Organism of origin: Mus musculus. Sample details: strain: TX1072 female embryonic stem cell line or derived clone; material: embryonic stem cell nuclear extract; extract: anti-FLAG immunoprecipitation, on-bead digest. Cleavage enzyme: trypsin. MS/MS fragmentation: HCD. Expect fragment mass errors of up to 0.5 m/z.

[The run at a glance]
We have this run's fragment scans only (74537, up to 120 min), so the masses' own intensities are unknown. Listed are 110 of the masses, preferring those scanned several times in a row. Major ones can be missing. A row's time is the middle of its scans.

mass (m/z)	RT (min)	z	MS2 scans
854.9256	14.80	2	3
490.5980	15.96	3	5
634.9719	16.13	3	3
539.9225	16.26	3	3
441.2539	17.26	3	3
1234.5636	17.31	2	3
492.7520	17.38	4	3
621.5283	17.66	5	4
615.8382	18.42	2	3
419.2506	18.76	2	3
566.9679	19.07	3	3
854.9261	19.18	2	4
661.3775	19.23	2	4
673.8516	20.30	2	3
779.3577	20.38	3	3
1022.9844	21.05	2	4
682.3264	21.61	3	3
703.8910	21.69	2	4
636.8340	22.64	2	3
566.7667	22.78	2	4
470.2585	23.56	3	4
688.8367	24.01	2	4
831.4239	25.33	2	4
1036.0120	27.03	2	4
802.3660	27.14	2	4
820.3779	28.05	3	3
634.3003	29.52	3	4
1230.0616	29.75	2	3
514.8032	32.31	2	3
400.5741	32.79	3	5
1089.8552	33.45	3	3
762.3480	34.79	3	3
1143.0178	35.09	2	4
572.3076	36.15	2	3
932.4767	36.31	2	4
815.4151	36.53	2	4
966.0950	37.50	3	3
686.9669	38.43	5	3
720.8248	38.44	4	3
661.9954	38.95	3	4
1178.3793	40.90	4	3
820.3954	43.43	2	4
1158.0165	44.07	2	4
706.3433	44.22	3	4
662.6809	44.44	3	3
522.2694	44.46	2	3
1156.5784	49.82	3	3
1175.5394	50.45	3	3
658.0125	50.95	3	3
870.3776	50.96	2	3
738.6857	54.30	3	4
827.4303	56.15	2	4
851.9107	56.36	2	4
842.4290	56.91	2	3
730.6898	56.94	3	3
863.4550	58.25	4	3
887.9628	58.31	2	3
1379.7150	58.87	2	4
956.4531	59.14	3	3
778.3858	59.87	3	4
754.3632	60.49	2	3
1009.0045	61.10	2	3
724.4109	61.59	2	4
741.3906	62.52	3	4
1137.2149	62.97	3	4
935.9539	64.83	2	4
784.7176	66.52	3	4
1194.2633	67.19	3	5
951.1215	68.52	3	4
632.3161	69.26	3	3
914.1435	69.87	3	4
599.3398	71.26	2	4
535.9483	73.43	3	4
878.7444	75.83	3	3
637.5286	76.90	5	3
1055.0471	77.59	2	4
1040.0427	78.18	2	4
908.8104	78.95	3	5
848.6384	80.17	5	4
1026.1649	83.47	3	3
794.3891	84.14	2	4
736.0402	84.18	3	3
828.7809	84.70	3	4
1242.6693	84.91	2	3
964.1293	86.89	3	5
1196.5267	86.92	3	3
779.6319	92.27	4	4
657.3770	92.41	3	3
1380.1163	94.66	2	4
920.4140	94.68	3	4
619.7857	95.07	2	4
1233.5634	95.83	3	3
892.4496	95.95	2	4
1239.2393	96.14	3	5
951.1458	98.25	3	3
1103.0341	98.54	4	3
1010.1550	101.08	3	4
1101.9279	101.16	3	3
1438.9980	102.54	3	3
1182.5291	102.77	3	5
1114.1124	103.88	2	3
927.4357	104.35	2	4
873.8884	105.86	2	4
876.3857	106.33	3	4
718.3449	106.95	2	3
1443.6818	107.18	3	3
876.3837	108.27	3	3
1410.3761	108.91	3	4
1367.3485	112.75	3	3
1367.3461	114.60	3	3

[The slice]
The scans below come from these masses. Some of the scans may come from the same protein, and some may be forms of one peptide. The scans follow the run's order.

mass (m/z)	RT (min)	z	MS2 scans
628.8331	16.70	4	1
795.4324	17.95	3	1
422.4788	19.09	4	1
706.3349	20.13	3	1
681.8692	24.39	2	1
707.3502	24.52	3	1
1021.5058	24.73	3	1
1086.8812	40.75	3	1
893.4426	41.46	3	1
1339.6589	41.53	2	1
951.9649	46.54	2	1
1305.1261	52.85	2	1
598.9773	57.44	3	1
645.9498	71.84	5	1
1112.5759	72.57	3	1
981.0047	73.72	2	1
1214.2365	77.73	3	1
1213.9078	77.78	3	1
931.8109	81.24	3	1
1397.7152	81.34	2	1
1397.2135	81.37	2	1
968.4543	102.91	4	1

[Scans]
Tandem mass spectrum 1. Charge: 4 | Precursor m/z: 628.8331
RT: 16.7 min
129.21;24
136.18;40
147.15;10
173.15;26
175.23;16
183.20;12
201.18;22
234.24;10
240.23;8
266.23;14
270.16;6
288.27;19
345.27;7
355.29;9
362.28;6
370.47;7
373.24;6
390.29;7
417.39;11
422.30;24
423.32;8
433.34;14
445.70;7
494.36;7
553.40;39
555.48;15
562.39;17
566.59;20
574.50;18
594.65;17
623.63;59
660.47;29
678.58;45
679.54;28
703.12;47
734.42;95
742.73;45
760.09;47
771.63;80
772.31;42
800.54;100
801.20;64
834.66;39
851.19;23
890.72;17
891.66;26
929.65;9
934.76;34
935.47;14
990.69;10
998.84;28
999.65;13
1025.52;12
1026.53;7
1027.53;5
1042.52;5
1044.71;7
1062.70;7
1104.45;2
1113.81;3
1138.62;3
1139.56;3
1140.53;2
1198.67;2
Candidate peptides:
  LSSTQQSLAEKETHLTNLRAER: 99%
From: ELKS/Rab6-interacting/CAST family member 1 (Erc1, Q99MI1)
Labelled peaks: {"175.23": "y1", "266.23": "y4^2+", "555.48": "y9^2+", "734.42": "y12^2+", "834.66": "y14^2+", "594.65": "y15^3+", "934.76": "y16^2+", "998.84": "y17^2+", "1062.70": "y18^2+", "742.73": "y19^3+", "800.54": "y21^3+", "201.18": "b2", "288.27": "b3", "935.47": "b17^2+", "183.20": "b2-H2O", "270.16": "b3-H2O", "173.15": "a2", "623.63": "y16^3+ or b17^3+"}

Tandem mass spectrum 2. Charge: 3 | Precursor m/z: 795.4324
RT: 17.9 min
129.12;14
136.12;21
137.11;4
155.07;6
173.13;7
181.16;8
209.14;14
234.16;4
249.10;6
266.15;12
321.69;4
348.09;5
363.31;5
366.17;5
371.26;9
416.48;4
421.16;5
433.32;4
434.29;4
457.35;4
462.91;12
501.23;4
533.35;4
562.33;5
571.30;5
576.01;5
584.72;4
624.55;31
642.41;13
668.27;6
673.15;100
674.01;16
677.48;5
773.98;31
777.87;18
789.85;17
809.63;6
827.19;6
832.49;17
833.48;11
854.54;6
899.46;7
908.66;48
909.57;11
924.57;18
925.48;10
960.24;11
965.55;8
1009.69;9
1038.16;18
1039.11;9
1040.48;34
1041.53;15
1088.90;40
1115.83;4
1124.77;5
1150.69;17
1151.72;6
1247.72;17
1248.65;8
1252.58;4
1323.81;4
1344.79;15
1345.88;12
Candidate peptides:
  HAPPPAAVNGQPPPEPSAPAKVVR: 90%
From: La-related protein 1 (Larp1, Q6ZQ58)
Labelled peaks: {"501.23": "y4", "924.57": "y9", "462.91": "y9^2+", "1150.69": "y11", "1247.72": "y12", "624.55": "y12^2+", "1344.79": "y13", "673.15": "y13^2+", "1088.90": "y22^2+", "209.14": "b2", "571.30": "b6", "642.41": "b7", "321.69": "b7^2+", "181.16": "a2", "1040.48": "b11 or y21^2+", "925.48": "y9 isotope", "1151.72": "y11 isotope", "1248.65": "y12 isotope", "1345.88": "y13 isotope"}

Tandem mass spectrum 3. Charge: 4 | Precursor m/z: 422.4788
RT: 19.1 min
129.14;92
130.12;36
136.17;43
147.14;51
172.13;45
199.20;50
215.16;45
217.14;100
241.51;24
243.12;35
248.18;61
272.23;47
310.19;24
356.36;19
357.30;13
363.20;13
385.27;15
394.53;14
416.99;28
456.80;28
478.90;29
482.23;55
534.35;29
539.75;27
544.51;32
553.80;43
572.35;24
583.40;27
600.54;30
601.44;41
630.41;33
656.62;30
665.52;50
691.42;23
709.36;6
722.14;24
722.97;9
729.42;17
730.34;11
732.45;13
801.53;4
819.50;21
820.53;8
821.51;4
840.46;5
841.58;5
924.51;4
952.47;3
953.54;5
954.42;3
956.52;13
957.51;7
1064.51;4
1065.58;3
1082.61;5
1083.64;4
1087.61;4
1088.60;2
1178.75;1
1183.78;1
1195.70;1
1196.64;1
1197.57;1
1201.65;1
Candidate peptides:
  MILEIMHKEAKDTK: 99%
From: Insulin-like growth factor 2 mRNA-binding protein 1 (Igf2bp1, O88477)
Labelled peaks: {"147.14": "y1", "248.18": "y2", "363.20": "y3", "691.42": "y6", "819.50": "y7", "956.52": "y8", "478.90": "y8^2+", "1087.61": "y9", "544.51": "y9^2+", "665.52": "y11^2+", "722.14": "y12^2+", "600.54": "b5", "1196.64": "b10", "129.14": "y1-H2O", "801.53": "y7-H2O", "656.62": "y11-H2O^2+", "217.14": "a2", "572.35": "a5", "820.53": "y7 isotope", "957.51": "y8 isotope", "1088.60": "y9 isotope"}

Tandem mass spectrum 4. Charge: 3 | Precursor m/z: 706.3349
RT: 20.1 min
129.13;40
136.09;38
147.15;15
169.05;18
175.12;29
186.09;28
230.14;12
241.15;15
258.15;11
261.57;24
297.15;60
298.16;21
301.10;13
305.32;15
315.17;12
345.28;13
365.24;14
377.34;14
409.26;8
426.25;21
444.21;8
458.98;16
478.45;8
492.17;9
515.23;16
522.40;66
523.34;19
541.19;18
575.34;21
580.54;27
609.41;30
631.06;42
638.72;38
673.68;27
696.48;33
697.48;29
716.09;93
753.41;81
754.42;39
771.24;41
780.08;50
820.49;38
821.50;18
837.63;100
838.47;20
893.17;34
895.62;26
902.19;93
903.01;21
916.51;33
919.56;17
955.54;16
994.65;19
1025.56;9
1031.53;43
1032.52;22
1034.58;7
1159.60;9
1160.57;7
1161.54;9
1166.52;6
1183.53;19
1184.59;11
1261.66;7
Candidate peptides:
  EGQEDQGLTKDYGSSPLHR: 99%
From: Polypyrimidine tract-binding protein 1 (Ptbp1, P17225)
Labelled peaks: {"175.12": "y1", "522.40": "y4", "609.41": "y5", "305.32": "y5^2+", "696.48": "y6", "753.41": "y7", "377.34": "y7^2+", "916.51": "y8", "1031.53": "y9", "1159.60": "y10", "580.54": "y10^2+", "631.06": "y11^2+", "716.09": "y13^2+", "780.08": "y14^2+", "837.63": "y15^2+", "902.19": "y16^2+", "994.65": "y18^2+", "315.17": "b3", "444.21": "b4", "169.05": "b2-H2O", "297.15": "b3-H2O", "426.25": "b4-H2O", "541.19": "b5-H2O", "1183.53": "b11-H2O", "458.98": "y8^2+ or y12^3+", "136.09": "immonium Y", "523.34": "y4 isotope", "754.42": "y7 isotope", "1032.52": "y9 isotope", "1160.57": "y10 isotope", "1184.59": "b11-H2O isotope"}

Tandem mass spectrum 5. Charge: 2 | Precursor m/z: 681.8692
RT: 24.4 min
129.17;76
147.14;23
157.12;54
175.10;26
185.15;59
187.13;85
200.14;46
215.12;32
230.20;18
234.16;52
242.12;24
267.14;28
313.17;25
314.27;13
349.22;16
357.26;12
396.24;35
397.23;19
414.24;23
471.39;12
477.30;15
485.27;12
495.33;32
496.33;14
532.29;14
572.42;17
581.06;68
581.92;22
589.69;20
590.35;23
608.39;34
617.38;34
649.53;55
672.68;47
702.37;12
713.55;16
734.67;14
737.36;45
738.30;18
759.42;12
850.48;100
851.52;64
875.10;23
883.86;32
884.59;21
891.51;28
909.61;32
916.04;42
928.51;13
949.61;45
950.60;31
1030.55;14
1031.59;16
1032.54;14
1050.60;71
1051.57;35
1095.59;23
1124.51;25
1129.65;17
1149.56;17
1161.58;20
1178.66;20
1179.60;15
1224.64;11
Candidate peptides:
  ALQTVIEMKDSK: 99%
From: ELKS/Rab6-interacting/CAST family member 1 (Erc1, Q99MI1)
Labelled peaks: {"147.14": "y1", "234.16": "y2", "349.22": "y3", "477.30": "y4", "608.39": "y5", "737.36": "y6", "850.48": "y7", "949.61": "y8", "1050.60": "y9", "1178.66": "y10", "185.15": "b2", "313.17": "b3", "414.24": "b4", "1129.65": "b10", "129.17": "y1-H2O", "1161.58": "y10-NH3", "396.24": "b4-H2O", "495.33": "b5-H2O", "157.12": "a2", "485.27": "a5", "672.68": "precursor-H2O^2+", "738.30": "y6 isotope", "851.52": "y7 isotope", "950.60": "y8 isotope", "1051.57": "y9 isotope", "1179.60": "y10 isotope"}

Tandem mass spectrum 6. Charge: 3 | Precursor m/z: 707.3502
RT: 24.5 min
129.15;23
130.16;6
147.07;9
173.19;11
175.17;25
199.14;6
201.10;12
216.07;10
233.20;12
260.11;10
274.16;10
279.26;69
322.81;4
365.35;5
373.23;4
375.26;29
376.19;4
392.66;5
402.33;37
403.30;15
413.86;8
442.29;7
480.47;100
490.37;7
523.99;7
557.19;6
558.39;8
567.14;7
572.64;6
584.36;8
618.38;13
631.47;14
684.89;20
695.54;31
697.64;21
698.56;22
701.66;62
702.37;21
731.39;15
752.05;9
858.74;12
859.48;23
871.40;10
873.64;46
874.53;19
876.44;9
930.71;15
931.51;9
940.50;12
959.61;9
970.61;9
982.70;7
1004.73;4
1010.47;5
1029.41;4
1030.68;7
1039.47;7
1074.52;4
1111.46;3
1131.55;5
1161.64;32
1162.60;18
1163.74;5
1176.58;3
Candidate peptides:
  RREDSLSDSSQQLQDSLR: 99%
From: ELKS/Rab6-interacting/CAST family member 1 (Erc1, Q99MI1)
Labelled peaks: {"175.17": "y1", "375.26": "y3", "490.37": "y4", "618.38": "y5", "731.39": "y6", "859.48": "y7", "1074.52": "y9", "1161.64": "y10", "982.70": "y17^2+", "442.29": "b3", "557.19": "b4", "279.26": "b4^2+", "322.81": "b5^2+", "959.61": "b8", "480.47": "b8^2+", "523.99": "b9^2+", "567.14": "b10^2+", "631.47": "b11^2+", "695.54": "b12^2+", "752.05": "b13^2+", "873.64": "b15^2+", "970.61": "y8-NH3", "558.39": "b10-H2O^2+", "129.15": "a1", "701.66": "precursor-H2O^3+", "376.19": "y3 isotope", "1162.60": "y10 isotope"}

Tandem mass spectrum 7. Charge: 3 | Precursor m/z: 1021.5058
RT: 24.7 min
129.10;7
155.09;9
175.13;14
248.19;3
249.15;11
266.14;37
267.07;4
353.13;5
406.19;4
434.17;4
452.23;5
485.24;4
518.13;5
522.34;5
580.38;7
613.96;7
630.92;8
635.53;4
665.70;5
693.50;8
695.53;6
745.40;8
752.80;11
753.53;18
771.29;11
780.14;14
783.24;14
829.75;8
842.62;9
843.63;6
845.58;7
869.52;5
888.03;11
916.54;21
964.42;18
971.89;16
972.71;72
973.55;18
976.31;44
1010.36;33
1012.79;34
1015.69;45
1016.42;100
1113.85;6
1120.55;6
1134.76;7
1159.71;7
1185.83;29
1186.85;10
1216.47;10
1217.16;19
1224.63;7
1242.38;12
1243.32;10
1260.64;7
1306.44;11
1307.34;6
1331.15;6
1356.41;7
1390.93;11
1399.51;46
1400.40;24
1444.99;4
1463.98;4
Relative to scan 4, the neutral mass is about 945.51 Da heavier. Recurring here: that scan's y1, y4, y7, y8, y10 and y14^2+.
Candidate peptides:
  HQSVQLPREGQEDQGLTKDYGSSPLHR: 99%
From: Polypyrimidine tract-binding protein 1 (Ptbp1, P17225)
Labelled peaks: {"175.13": "y1", "522.34": "y4", "753.53": "y7", "916.54": "y8", "1159.71": "y10", "780.14": "y14^2+", "1185.83": "y21^2+", "1242.38": "y22^2+", "1306.44": "y23^2+", "1399.51": "y25^2+", "976.31": "y26^3+", "266.14": "b2", "353.13": "b3", "452.23": "b4", "693.50": "b6", "695.53": "b12^2+", "845.58": "b15^2+", "635.53": "b17^3+", "1016.42": "b18^2+", "1444.99": "b26^2+", "248.19": "b2-H2O", "249.15": "b2-NH3", "434.17": "b4-H2O", "630.92": "b11^2+ or y11^2+", "1015.69": "precursor-H2O^3+"}

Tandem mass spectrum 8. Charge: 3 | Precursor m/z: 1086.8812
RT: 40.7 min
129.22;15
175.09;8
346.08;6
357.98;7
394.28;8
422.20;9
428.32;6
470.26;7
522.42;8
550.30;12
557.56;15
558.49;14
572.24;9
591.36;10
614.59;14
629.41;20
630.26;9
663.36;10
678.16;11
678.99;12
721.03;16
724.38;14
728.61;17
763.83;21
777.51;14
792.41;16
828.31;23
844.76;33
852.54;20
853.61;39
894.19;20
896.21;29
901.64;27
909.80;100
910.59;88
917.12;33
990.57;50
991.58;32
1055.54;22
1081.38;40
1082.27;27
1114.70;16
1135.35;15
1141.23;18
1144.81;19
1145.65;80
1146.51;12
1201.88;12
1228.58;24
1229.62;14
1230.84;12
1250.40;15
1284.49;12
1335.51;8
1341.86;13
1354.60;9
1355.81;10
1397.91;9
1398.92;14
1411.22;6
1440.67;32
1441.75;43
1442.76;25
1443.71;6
Candidate peptides:
  LNGHQLENHALKVSYIPDEQITQGPENGR via the M+1 peak: 95%
From: Insulin-like growth factor 2 mRNA-binding protein 1 (Igf2bp1, O88477)
Labelled peaks: {"175.09": "y1", "346.08": "y3", "572.24": "y5", "629.41": "y6", "1228.58": "y11", "1440.67": "y13", "721.03": "y13^2+", "777.51": "y14^2+", "1354.60": "y24^2+", "422.20": "b4", "550.30": "b5", "663.36": "b6", "792.41": "b7", "1114.70": "b10", "614.59": "b11^2+", "1355.81": "b12", "909.80": "b16^2+", "896.21": "b24^3+", "1135.35": "b20-H2O^2+", "394.28": "a4", "630.26": "y6 isotope", "1229.62": "y11 isotope"}

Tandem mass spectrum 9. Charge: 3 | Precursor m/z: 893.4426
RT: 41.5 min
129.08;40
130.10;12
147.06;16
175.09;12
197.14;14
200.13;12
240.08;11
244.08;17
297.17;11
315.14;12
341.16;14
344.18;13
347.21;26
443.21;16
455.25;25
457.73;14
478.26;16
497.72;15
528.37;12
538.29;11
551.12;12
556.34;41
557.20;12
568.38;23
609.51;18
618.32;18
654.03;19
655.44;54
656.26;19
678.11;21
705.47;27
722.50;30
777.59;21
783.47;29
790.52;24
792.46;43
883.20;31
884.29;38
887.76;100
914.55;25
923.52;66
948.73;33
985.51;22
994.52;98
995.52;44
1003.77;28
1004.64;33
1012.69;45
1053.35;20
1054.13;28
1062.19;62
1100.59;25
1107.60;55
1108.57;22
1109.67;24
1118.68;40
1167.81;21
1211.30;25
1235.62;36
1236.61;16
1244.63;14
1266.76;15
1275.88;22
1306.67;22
Candidate peptides:
  KENALVQMADGSQAQLAMSHLNGHK: 99%
From: Polypyrimidine tract-binding protein 1 (Ptbp1, P17225)
Labelled peaks: {"147.06": "y1", "341.16": "y3", "455.25": "y4", "568.38": "y5", "705.47": "y6", "792.46": "y7", "923.52": "y8", "994.52": "y9", "1107.60": "y10", "1235.62": "y11", "618.32": "y11^2+", "1306.67": "y12", "654.03": "y12^2+", "883.20": "y17^2+", "948.73": "y18^2+", "1012.69": "y19^2+", "1062.19": "y20^2+", "1118.68": "y21^2+", "1211.30": "y23^2+", "1275.88": "y24^2+", "443.21": "b4", "556.34": "b5", "655.44": "b6", "783.47": "b7", "914.55": "b8", "457.73": "b8^2+", "985.51": "b9", "1100.59": "b10", "1244.63": "b12", "722.50": "b14^2+", "129.08": "y1-H2O", "1109.67": "y21-H2O^2+", "240.08": "b2-H2O", "538.29": "b5-H2O", "777.59": "b15-H2O^2+", "344.18": "a3", "528.37": "a5", "1266.76": "b24^2+ or y24-H2O^2+", "887.76": "precursor-H2O^3+", "557.20": "b5 isotope", "656.26": "b6 isotope", "995.52": "y9 isotope", "1108.57": "y10 isotope", "1236.61": "y11 isotope"}

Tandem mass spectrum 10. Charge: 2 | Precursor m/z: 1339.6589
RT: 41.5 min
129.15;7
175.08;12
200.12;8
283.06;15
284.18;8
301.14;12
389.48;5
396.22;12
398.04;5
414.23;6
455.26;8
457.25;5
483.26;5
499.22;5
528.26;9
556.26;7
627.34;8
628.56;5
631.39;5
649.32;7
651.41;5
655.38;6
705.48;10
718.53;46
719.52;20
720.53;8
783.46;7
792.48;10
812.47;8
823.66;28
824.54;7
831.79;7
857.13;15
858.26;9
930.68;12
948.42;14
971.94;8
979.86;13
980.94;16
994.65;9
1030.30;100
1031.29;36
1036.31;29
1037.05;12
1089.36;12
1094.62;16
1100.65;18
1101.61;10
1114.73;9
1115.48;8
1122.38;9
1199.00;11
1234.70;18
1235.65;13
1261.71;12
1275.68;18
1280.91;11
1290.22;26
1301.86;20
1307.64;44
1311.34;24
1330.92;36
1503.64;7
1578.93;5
Same neutral mass as scan 9, at another charge and at about the same time. Shared peaks include scan 9's b7, b10, y4, y6, y7, y9, y18^2+ and y24^2+.
Candidate peptides:
  KENALVQMADGSQAQLAMSHLNGHK: 90%
From: Polypyrimidine tract-binding protein 1 (Ptbp1, P17225)
Labelled peaks: {"455.26": "y4", "705.48": "y6", "792.48": "y7", "994.65": "y9", "1578.93": "y15", "948.42": "y18^2+", "1275.68": "y24^2+", "556.26": "b5", "655.38": "b6", "783.46": "b7", "1100.65": "b10", "129.15": "y1-H2O", "1503.64": "y14-H2O", "528.26": "a5", "627.34": "a6", "1330.92": "precursor-H2O^2+", "1101.61": "b10 isotope"}

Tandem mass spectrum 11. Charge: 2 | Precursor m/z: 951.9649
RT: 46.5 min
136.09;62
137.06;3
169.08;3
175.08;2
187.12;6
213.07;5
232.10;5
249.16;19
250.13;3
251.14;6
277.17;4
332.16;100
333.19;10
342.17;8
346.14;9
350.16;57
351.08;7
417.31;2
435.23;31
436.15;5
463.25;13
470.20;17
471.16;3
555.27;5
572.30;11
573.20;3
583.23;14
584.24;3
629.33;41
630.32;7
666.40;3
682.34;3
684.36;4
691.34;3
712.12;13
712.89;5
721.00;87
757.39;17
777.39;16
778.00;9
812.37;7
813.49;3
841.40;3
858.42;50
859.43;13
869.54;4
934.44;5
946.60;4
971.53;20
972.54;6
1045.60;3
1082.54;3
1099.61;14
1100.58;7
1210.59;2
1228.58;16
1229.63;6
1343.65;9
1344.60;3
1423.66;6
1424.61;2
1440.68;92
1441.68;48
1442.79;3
Candidate peptides:
  VSYIPDEQITQGPENGR: 99%
From: Insulin-like growth factor 2 mRNA-binding protein 1 (Igf2bp1, O88477)
Labelled peaks: {"175.08": "y1", "232.10": "y2", "346.14": "y3", "572.30": "y5", "629.33": "y6", "757.39": "y7", "858.42": "y8", "971.53": "y9", "1099.61": "y10", "1228.58": "y11", "1343.65": "y12", "1440.68": "y13", "721.00": "y13^2+", "777.39": "y14^2+", "187.12": "b2", "350.16": "b3", "463.25": "b4", "1045.60": "b9", "555.27": "y5-NH3", "841.40": "y8-NH3", "1082.54": "y10-NH3", "1210.59": "y11-H2O", "1423.66": "y13-NH3", "712.12": "y13-H2O^2+", "169.08": "b2-H2O", "332.16": "b3-H2O", "435.23": "a4", "136.09": "immonium Y", "351.08": "b3 isotope", "573.20": "y5 isotope", "630.32": "y6 isotope", "859.43": "y8 isotope", "972.54": "y9 isotope", "1100.58": "y10 isotope", "1229.63": "y11 isotope", "1344.60": "y12 isotope", "1424.61": "y13-NH3 isotope", "1441.68": "y13 isotope"}

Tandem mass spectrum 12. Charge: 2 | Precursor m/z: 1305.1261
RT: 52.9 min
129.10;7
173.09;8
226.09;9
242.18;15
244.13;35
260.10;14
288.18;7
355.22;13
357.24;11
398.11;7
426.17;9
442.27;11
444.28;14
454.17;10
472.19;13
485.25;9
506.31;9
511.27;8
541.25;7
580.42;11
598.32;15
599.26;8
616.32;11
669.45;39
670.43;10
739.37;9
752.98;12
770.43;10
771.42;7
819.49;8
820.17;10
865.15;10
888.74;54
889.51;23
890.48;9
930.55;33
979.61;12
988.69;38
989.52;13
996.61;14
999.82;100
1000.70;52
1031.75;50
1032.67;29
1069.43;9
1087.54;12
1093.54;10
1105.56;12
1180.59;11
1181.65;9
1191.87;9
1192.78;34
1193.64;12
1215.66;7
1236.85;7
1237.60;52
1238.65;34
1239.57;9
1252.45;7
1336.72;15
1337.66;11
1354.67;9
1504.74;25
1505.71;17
Candidate peptides:
  TASISSSPSEGTPAVGSYGCTPQSLPK: 99%
From: La-related protein 1 (Larp1, Q6ZQ58)
Labelled peaks: {"244.13": "y2", "357.24": "y3", "444.28": "y4", "669.45": "y6", "770.43": "y7", "930.55": "y9", "1093.54": "y10", "1180.59": "y11", "1237.60": "y12", "1336.72": "y13", "1504.74": "y15", "752.98": "y15^2+", "988.69": "y20^2+", "1031.75": "y21^2+", "173.09": "b2", "260.10": "b3", "1105.56": "b12", "129.10": "y1-H2O", "226.09": "y2-H2O", "979.61": "y20-H2O^2+", "242.18": "b3-H2O", "355.22": "b4-H2O", "442.27": "b5-H2O", "616.32": "b7-H2O", "1087.54": "b12-H2O", "1354.67": "b15-H2O", "670.43": "y6 isotope", "1181.65": "y11 isotope", "1238.65": "y12 isotope", "1337.66": "y13 isotope", "1505.71": "y15 isotope"}

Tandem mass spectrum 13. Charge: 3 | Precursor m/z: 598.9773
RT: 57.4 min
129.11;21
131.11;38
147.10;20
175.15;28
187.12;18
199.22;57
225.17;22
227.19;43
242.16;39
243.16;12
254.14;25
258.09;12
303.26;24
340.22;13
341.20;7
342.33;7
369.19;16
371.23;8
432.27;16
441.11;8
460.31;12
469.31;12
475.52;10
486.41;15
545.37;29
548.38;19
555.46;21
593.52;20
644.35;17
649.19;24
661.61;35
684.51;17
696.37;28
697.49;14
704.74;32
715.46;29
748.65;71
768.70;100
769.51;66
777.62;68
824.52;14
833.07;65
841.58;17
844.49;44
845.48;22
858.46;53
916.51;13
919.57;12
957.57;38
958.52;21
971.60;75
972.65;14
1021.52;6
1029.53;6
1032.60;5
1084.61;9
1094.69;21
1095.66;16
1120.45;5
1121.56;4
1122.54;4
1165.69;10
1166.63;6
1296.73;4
Candidate peptides:
  LQQEMAHLEAVLEQR: 99%
From: Breast cancer type 1 susceptibility protein homolog (Brca1, P48754)
Labelled peaks: {"175.15": "y1", "303.26": "y2", "432.27": "y3", "545.37": "y4", "644.35": "y5", "715.46": "y6", "844.49": "y7", "957.57": "y8", "1094.69": "y9", "1165.69": "y10", "1296.73": "y11", "649.19": "y11^2+", "777.62": "y13^2+", "841.58": "y14^2+", "242.16": "b2", "225.17": "b2-NH3", "342.33": "a3", "845.48": "y7 isotope", "958.52": "y8 isotope", "1095.66": "y9 isotope", "1166.63": "y10 isotope"}

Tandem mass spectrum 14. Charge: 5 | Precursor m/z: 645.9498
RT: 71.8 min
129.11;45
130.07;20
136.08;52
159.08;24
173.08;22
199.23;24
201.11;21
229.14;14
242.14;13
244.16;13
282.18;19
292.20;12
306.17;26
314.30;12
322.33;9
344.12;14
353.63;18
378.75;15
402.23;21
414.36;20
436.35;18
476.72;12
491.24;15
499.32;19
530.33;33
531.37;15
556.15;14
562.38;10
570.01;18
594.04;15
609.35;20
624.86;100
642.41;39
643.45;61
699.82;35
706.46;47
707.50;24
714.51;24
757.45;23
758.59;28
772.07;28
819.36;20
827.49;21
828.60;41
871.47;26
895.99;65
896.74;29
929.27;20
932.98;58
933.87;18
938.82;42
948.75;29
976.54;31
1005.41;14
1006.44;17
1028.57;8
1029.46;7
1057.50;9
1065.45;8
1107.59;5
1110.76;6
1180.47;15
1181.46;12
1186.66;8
Candidate peptides:
  VSLLQGDLSEKEASLLDIKEHASSLASSGLK: 90%
From: ELKS/Rab6-interacting/CAST family member 1 (Erc1, Q99MI1)
Labelled peaks: {"491.24": "y5", "562.38": "y6", "1057.50": "y11", "1186.66": "y12", "594.04": "y12^2+", "714.51": "y14^2+", "828.60": "y16^2+", "643.45": "y19^3+", "1028.57": "y20^2+", "895.99": "y26^3+", "938.82": "y27^3+", "976.54": "y28^3+", "129.11": "y1-H2O", "242.14": "y2-H2O", "159.08": "a2 or y3^2+", "772.07": "y15^2+ or y22^3+", "642.41": "precursor-H2O^5+"}

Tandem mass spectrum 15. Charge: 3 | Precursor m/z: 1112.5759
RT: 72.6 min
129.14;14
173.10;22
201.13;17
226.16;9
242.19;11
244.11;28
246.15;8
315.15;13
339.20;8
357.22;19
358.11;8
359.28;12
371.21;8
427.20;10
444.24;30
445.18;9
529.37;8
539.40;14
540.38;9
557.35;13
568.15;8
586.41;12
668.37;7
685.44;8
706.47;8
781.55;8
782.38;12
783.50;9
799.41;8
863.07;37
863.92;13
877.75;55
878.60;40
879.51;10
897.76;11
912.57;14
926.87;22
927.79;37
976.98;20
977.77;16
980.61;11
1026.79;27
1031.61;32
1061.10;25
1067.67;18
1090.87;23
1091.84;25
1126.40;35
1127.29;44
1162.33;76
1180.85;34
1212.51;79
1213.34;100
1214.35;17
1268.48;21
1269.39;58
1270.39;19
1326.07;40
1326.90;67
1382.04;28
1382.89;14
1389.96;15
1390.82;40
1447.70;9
Candidate peptides:
  TVNELQNLTAAEVVVPRDQ(deam)TPDENDQVIVK: 45%
  TVNELQNLTAAEVVVPRDQTPDEN(deam)DQVIVK: 35%
  TVNELQNLTAAEVVVPRDQTPDENDQVIVK via the M+1 peak: 5%
From: Insulin-like growth factor 2 mRNA-binding protein 1 (Igf2bp1, O88477)
Labelled peaks, assuming the first: {"246.15": "y2", "359.28": "y3", "586.41": "y5", "877.75": "y15^2+", "927.79": "y16^2+", "976.98": "y17^2+", "1026.79": "y18^2+", "1126.40": "y20^2+", "1162.33": "y21^2+", "1212.51": "y22^2+", "1269.39": "y23^2+", "1326.07": "y24^2+", "201.13": "b2", "315.15": "b3", "444.24": "b4", "557.35": "b5", "685.44": "b6", "799.41": "b7", "912.57": "b8", "129.14": "y1-H2O", "427.20": "b4-NH3", "539.40": "b5-H2O", "668.37": "b6-NH3", "781.55": "b7-H2O", "1067.67": "b10-NH3", "173.10": "a2", "529.37": "a5", "782.38": "b7-NH3 or b15-H2O^2+", "1090.87": "b20^2+ or y19^2+", "445.18": "b4 isotope"}

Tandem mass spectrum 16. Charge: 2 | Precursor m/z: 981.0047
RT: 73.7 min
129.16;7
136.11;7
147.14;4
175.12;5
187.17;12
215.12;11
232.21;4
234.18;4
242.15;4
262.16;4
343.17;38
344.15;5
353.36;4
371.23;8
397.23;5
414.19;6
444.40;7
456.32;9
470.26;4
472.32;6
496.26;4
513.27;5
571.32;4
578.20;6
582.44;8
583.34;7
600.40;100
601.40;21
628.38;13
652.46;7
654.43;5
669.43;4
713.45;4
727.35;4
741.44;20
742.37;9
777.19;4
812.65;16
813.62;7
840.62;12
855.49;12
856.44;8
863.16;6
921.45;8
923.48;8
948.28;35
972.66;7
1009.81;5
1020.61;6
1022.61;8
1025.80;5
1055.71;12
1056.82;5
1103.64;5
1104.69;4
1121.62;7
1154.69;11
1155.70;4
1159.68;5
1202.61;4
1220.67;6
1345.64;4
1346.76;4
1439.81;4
Candidate peptides:
  DVQIGDIVTVGEC(diox)RPLSK: 85%
From: Small ribosomal subunit protein uS17 (Rps11, P62281)
Labelled peaks: {"147.14": "y1", "234.18": "y2", "444.40": "y4", "600.40": "y5", "921.45": "y8", "1020.61": "y9", "1121.62": "y10", "1220.67": "y11", "215.12": "b2", "343.17": "b3", "456.32": "b4", "513.27": "b5", "628.38": "b6", "741.44": "b7", "840.62": "b8", "129.16": "y1-H2O", "582.44": "y5-H2O", "1103.64": "y10-H2O", "1202.61": "y11-H2O", "496.26": "b5-NH3", "1022.61": "b10-H2O", "855.49": "b16-H2O^2+", "187.17": "a2", "713.45": "a7", "812.65": "a8", "923.48": "b9-H2O or y17^2+", "601.40": "y5 isotope", "742.37": "b7 isotope", "1104.69": "y10-H2O isotope"}

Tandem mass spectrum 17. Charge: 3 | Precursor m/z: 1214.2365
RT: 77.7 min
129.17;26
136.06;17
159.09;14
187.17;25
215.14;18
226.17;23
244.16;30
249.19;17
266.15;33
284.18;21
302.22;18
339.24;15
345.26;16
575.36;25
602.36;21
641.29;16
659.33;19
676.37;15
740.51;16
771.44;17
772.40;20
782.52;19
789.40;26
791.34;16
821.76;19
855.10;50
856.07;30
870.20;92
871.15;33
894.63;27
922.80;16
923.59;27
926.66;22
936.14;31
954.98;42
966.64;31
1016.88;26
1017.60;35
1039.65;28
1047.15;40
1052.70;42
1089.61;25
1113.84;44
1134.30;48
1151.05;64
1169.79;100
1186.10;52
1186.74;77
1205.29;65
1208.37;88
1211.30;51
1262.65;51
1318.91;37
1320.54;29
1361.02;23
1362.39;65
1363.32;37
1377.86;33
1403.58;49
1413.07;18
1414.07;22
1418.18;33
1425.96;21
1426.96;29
Candidate peptides:
  TLSMENIQSLNAAYATSGPMYLSDHENVGAETPK via the M+1 peak: 45%
  TLSMENIQSLN(deam)AAYATSGPMYLSDHENVGAETPK: 35%
  TLSMENIQSLNAAYATSGPMYLSDHEN(deam)VGAETPK: 5%
From: ELKS/Rab6-interacting/CAST family member 1 (Erc1, Q99MI1)
Labelled peaks, assuming the first: {"244.16": "y2", "345.26": "y3", "602.36": "y6", "894.63": "y16^2+", "922.80": "y17^2+", "966.64": "y18^2+", "1016.88": "y19^2+", "1052.70": "y20^2+", "1134.30": "y21^2+", "1169.79": "y22^2+", "1205.29": "y23^2+", "1318.91": "y25^2+", "1362.39": "y26^2+", "1425.96": "y27^2+", "215.14": "b2", "302.22": "b3", "676.37": "b6", "789.40": "b7", "1413.07": "b26^2+", "129.17": "y1-H2O", "226.17": "y2-H2O", "284.18": "b3-H2O", "659.33": "b6-NH3", "771.44": "b7-H2O", "772.40": "b7-NH3", "187.17": "a2", "1089.61": "a10", "1113.84": "y31^3+ or b21-H2O^2+", "136.06": "immonium Y"}

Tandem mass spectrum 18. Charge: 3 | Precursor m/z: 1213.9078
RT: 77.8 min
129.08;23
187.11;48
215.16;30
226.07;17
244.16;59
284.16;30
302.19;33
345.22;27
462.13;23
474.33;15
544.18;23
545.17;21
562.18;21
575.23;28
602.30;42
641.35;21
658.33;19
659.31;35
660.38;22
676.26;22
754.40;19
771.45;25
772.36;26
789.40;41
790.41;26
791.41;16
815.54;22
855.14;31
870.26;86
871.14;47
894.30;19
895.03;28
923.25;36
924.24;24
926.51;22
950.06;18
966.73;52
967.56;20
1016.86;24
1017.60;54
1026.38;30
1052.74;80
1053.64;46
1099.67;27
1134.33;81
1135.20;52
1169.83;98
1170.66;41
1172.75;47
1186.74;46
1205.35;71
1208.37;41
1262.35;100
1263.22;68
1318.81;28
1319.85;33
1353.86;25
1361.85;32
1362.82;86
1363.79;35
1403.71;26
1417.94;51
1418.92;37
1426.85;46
Candidate peptides:
  TLSMENIQSLNAAYATSGPMYLSDHENVGAETPK: 99%
From: ELKS/Rab6-interacting/CAST family member 1 (Erc1, Q99MI1)
Labelled peaks: {"244.16": "y2", "345.22": "y3", "474.33": "y4", "602.30": "y6", "815.54": "y8", "923.25": "y17^2+", "966.73": "y18^2+", "1016.86": "y19^2+", "1052.74": "y20^2+", "1134.33": "y21^2+", "1169.83": "y22^2+", "1205.35": "y23^2+", "1262.35": "y24^2+", "1318.81": "y25^2+", "215.16": "b2", "302.19": "b3", "562.18": "b5", "676.26": "b6", "789.40": "b7", "129.08": "y1-H2O", "226.07": "y2-H2O", "926.51": "y9-H2O", "284.16": "b3-H2O", "544.18": "b5-H2O", "658.33": "b6-H2O", "771.45": "b7-H2O", "772.36": "b7-NH3", "1099.67": "b10-H2O", "187.11": "a2", "790.41": "b7 isotope"}

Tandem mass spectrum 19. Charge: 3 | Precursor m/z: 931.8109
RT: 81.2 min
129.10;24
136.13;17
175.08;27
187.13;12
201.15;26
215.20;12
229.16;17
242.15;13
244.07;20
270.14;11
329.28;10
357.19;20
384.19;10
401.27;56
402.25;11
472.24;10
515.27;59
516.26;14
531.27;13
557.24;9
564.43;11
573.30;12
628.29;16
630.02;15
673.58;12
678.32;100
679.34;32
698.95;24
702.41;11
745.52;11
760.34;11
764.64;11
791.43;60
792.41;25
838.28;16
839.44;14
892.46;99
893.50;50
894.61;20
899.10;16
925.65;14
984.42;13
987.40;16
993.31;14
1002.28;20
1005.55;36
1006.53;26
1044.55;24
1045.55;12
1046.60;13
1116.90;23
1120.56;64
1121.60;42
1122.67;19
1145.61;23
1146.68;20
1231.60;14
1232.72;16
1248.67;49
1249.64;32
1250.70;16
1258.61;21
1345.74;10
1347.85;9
Candidate peptides:
  VEQDTETKITISSLQDLTLYNPER: 99%
From: Insulin-like growth factor 2 mRNA-binding protein 1 (Igf2bp1, O88477)
Labelled peaks: {"175.08": "y1", "401.27": "y3", "515.27": "y4", "678.32": "y5", "791.43": "y6", "892.46": "y7", "1005.55": "y8", "1120.56": "y9", "1248.67": "y10", "1046.60": "y18^2+", "1347.85": "y23^2+", "899.10": "y23^3+", "229.16": "b2", "357.19": "b3", "472.24": "b4", "573.30": "b5", "702.41": "b6", "1044.55": "b9", "1145.61": "b10", "1258.61": "b11", "630.02": "b11^2+", "1345.74": "b12", "673.58": "b12^2+", "1002.28": "b18^2+", "384.19": "y3-NH3", "1231.60": "y10-NH3", "764.64": "b14-H2O^2+", "329.28": "a3", "201.15": "a2 or y3^2+", "136.13": "immonium Y", "402.25": "y3 isotope", "516.26": "y4 isotope", "679.34": "y5 isotope", "792.41": "y6 isotope", "893.50": "y7 isotope", "1006.53": "y8 isotope", "1045.55": "b9 isotope", "1121.60": "y9 isotope", "1146.68": "b10 isotope", "1249.64": "y10 isotope"}

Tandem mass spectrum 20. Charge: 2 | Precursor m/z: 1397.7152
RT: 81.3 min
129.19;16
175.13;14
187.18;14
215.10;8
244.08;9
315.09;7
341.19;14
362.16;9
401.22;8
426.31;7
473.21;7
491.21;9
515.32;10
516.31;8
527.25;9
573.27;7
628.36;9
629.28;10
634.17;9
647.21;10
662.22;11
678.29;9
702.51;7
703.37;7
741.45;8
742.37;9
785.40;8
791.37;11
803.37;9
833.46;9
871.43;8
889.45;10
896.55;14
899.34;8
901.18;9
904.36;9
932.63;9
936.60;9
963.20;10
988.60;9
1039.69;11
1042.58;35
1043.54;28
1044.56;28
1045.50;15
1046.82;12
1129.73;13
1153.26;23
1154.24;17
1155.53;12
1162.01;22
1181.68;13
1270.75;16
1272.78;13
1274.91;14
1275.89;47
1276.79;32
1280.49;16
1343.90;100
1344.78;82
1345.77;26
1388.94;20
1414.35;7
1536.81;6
Candidate peptides:
  VEQDTETKITISSLQDLTLYNPER via the M+1 peak: 85%
From: Insulin-like growth factor 2 mRNA-binding protein 1 (Igf2bp1, O88477)
Labelled peaks: {"175.13": "y1", "401.22": "y3", "515.32": "y4", "678.29": "y5", "791.37": "y6", "1046.82": "y18^2+", "573.27": "b5", "702.51": "b6", "803.37": "b7", "988.60": "y8-NH3", "785.40": "b7-H2O"}

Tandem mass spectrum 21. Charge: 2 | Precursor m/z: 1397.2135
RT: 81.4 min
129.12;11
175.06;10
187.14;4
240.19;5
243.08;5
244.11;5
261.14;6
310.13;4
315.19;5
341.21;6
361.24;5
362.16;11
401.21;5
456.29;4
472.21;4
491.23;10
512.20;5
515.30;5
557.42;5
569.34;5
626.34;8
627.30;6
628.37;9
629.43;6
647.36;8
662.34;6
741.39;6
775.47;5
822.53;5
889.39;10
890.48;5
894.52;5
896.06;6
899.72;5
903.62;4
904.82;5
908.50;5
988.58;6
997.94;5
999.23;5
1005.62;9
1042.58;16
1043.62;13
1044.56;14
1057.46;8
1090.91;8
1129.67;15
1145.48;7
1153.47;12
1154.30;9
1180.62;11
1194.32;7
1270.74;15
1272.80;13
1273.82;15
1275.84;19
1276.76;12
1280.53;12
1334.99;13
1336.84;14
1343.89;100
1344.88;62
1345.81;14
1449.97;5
Same neutral mass as scan 19, at another charge and at about the same time. Recurring here: that scan's b4, b9, b10, y1, y3, y4 and y8.
Candidate peptides:
  VEQDTETKITISSLQDLTLYNPER: 90%
From: Insulin-like growth factor 2 mRNA-binding protein 1 (Igf2bp1, O88477)
Labelled peaks: {"175.06": "y1", "401.21": "y3", "515.30": "y4", "1005.62": "y8", "472.21": "b4", "1044.56": "b9", "1145.48": "b10", "988.58": "y8-NH3", "1343.89": "y11-H2O", "775.47": "a7", "903.62": "a8", "1344.88": "y11-H2O isotope"}

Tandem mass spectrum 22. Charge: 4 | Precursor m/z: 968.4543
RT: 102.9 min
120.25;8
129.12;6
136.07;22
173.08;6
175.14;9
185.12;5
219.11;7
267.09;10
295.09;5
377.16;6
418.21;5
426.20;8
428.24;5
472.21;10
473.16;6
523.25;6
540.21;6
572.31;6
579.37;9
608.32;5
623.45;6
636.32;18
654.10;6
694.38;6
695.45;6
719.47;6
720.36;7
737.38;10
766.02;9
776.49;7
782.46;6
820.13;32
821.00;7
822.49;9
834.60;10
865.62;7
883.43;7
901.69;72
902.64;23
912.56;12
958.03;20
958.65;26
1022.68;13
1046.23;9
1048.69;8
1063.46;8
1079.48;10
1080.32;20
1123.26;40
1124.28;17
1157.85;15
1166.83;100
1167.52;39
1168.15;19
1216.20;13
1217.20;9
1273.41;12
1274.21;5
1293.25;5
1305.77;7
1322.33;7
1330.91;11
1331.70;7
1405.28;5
Candidate peptides:
  YMNNITYYFDNVSSNEIYSMDQELLKDYIKR via the M+1 peak: 35%
  YMNNITYYFDN(deam)VSSNEIYSMDQELLKDYIKR: 35%
  YMNNITYYFDNVSSN(deam)EIYSMDQELLKDYIKR: 15%
From: La-related protein 1 (Larp1, Q6ZQ58)
Labelled peaks, assuming the first: {"175.14": "y1", "579.37": "y4", "694.38": "y5", "822.49": "y6", "1048.69": "y8", "1305.77": "y10", "776.49": "y12^2+", "820.13": "y13^2+", "901.69": "y14^2+", "958.03": "y15^2+", "1022.68": "y16^2+", "1079.48": "y17^2+", "1123.26": "y18^2+", "1166.83": "y19^2+", "1216.20": "y20^2+", "1273.41": "y21^2+", "1330.91": "y22^2+", "295.09": "b2", "523.25": "b4", "636.32": "b5", "737.38": "b6", "1063.46": "b8", "1157.85": "y19-H2O^2+", "719.47": "b6-H2O", "883.43": "b7-NH3", "267.09": "a2", "608.32": "a5", "120.25": "immonium F", "136.07": "immonium Y"}

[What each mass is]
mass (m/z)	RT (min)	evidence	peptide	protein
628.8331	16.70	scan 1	LSSTQQSLAEKETHLTNLRAER	Erc1
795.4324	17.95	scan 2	HAPPPAAVNGQPPPEPSAPAKVVR	Larp1
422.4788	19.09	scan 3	MILEIMHKEAKDTK	Igf2bp1
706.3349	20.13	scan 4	EGQEDQGLTKDYGSSPLHR	Ptbp1
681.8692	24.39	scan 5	ALQTVIEMKDSK	Erc1
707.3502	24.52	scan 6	RREDSLSDSSQQLQDSLR	Erc1
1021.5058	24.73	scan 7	HQSVQLPREGQEDQGLTKDYGSSPLHR	Ptbp1
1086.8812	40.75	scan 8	LNGHQLENHALKVSYIPDEQITQGPENGR via the M+1 peak	Igf2bp1
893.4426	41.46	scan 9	KENALVQMADGSQAQLAMSHLNGHK	Ptbp1
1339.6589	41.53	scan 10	KENALVQMADGSQAQLAMSHLNGHK	Ptbp1
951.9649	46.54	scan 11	VSYIPDEQITQGPENGR	Igf2bp1
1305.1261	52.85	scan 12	TASISSSPSEGTPAVGSYGCTPQSLPK	Larp1
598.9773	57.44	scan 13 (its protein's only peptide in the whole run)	LQQEMAHLEAVLEQR	Brca1 (rests on one peptide)
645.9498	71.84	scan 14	VSLLQGDLSEKEASLLDIKEHASSLASSGLK	Erc1
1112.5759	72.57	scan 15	TVNELQNLTAAEVVVPRDQ(deam)TPDENDQVIVK (modification uncertain)	Igf2bp1
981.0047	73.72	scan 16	DVQIGDIVTVGEC(diox)RPLSK	Rps11
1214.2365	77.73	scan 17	TLSMENIQSLNAAYATSGPMYLSDHENVGAETPK via the M+1 peak (modification uncertain)	Erc1
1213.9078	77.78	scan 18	TLSMENIQSLNAAYATSGPMYLSDHENVGAETPK	Erc1
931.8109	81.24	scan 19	VEQDTETKITISSLQDLTLYNPER	Igf2bp1
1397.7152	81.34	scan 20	VEQDTETKITISSLQDLTLYNPER via the M+1 peak	Igf2bp1
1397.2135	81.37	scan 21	VEQDTETKITISSLQDLTLYNPER	Igf2bp1
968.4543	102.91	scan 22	YMNNITYYFDNVSSNEIYSMDQELLKDYIKR via the M+1 peak (modification uncertain)	Larp1

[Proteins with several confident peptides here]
- Scans 1, 5, 6, 14, 17 and 18: 5 peptides of ELKS/Rab6-interacting/CAST family member 1 (Erc1, Q99MI1). These scans cover residues 53-86, 379-390, 661-691, 820-837 and 899-920 of its 1120 residues.
- Scans 2, 12 and 22: 3 peptides of La-related protein 1 (Larp1, Q6ZQ58). These scans cover residues 105-128, 354-384 and 822-848 of its 1072 residues.
- Scans 3, 8, 11, 15, 19, 20 and 21: 5 peptides of Insulin-like growth factor 2 mRNA-binding protein 1 (Igf2bp1, O88477). These scans cover residues 139-167, 259-272, 302-325 and 509-538 of its 577 residues.
- Scans 4, 7, 9 and 10: 3 peptides of Polypyrimidine tract-binding protein 1 (Ptbp1, P17225). These scans cover residues 398-422 and 435-461 of its 555 residues.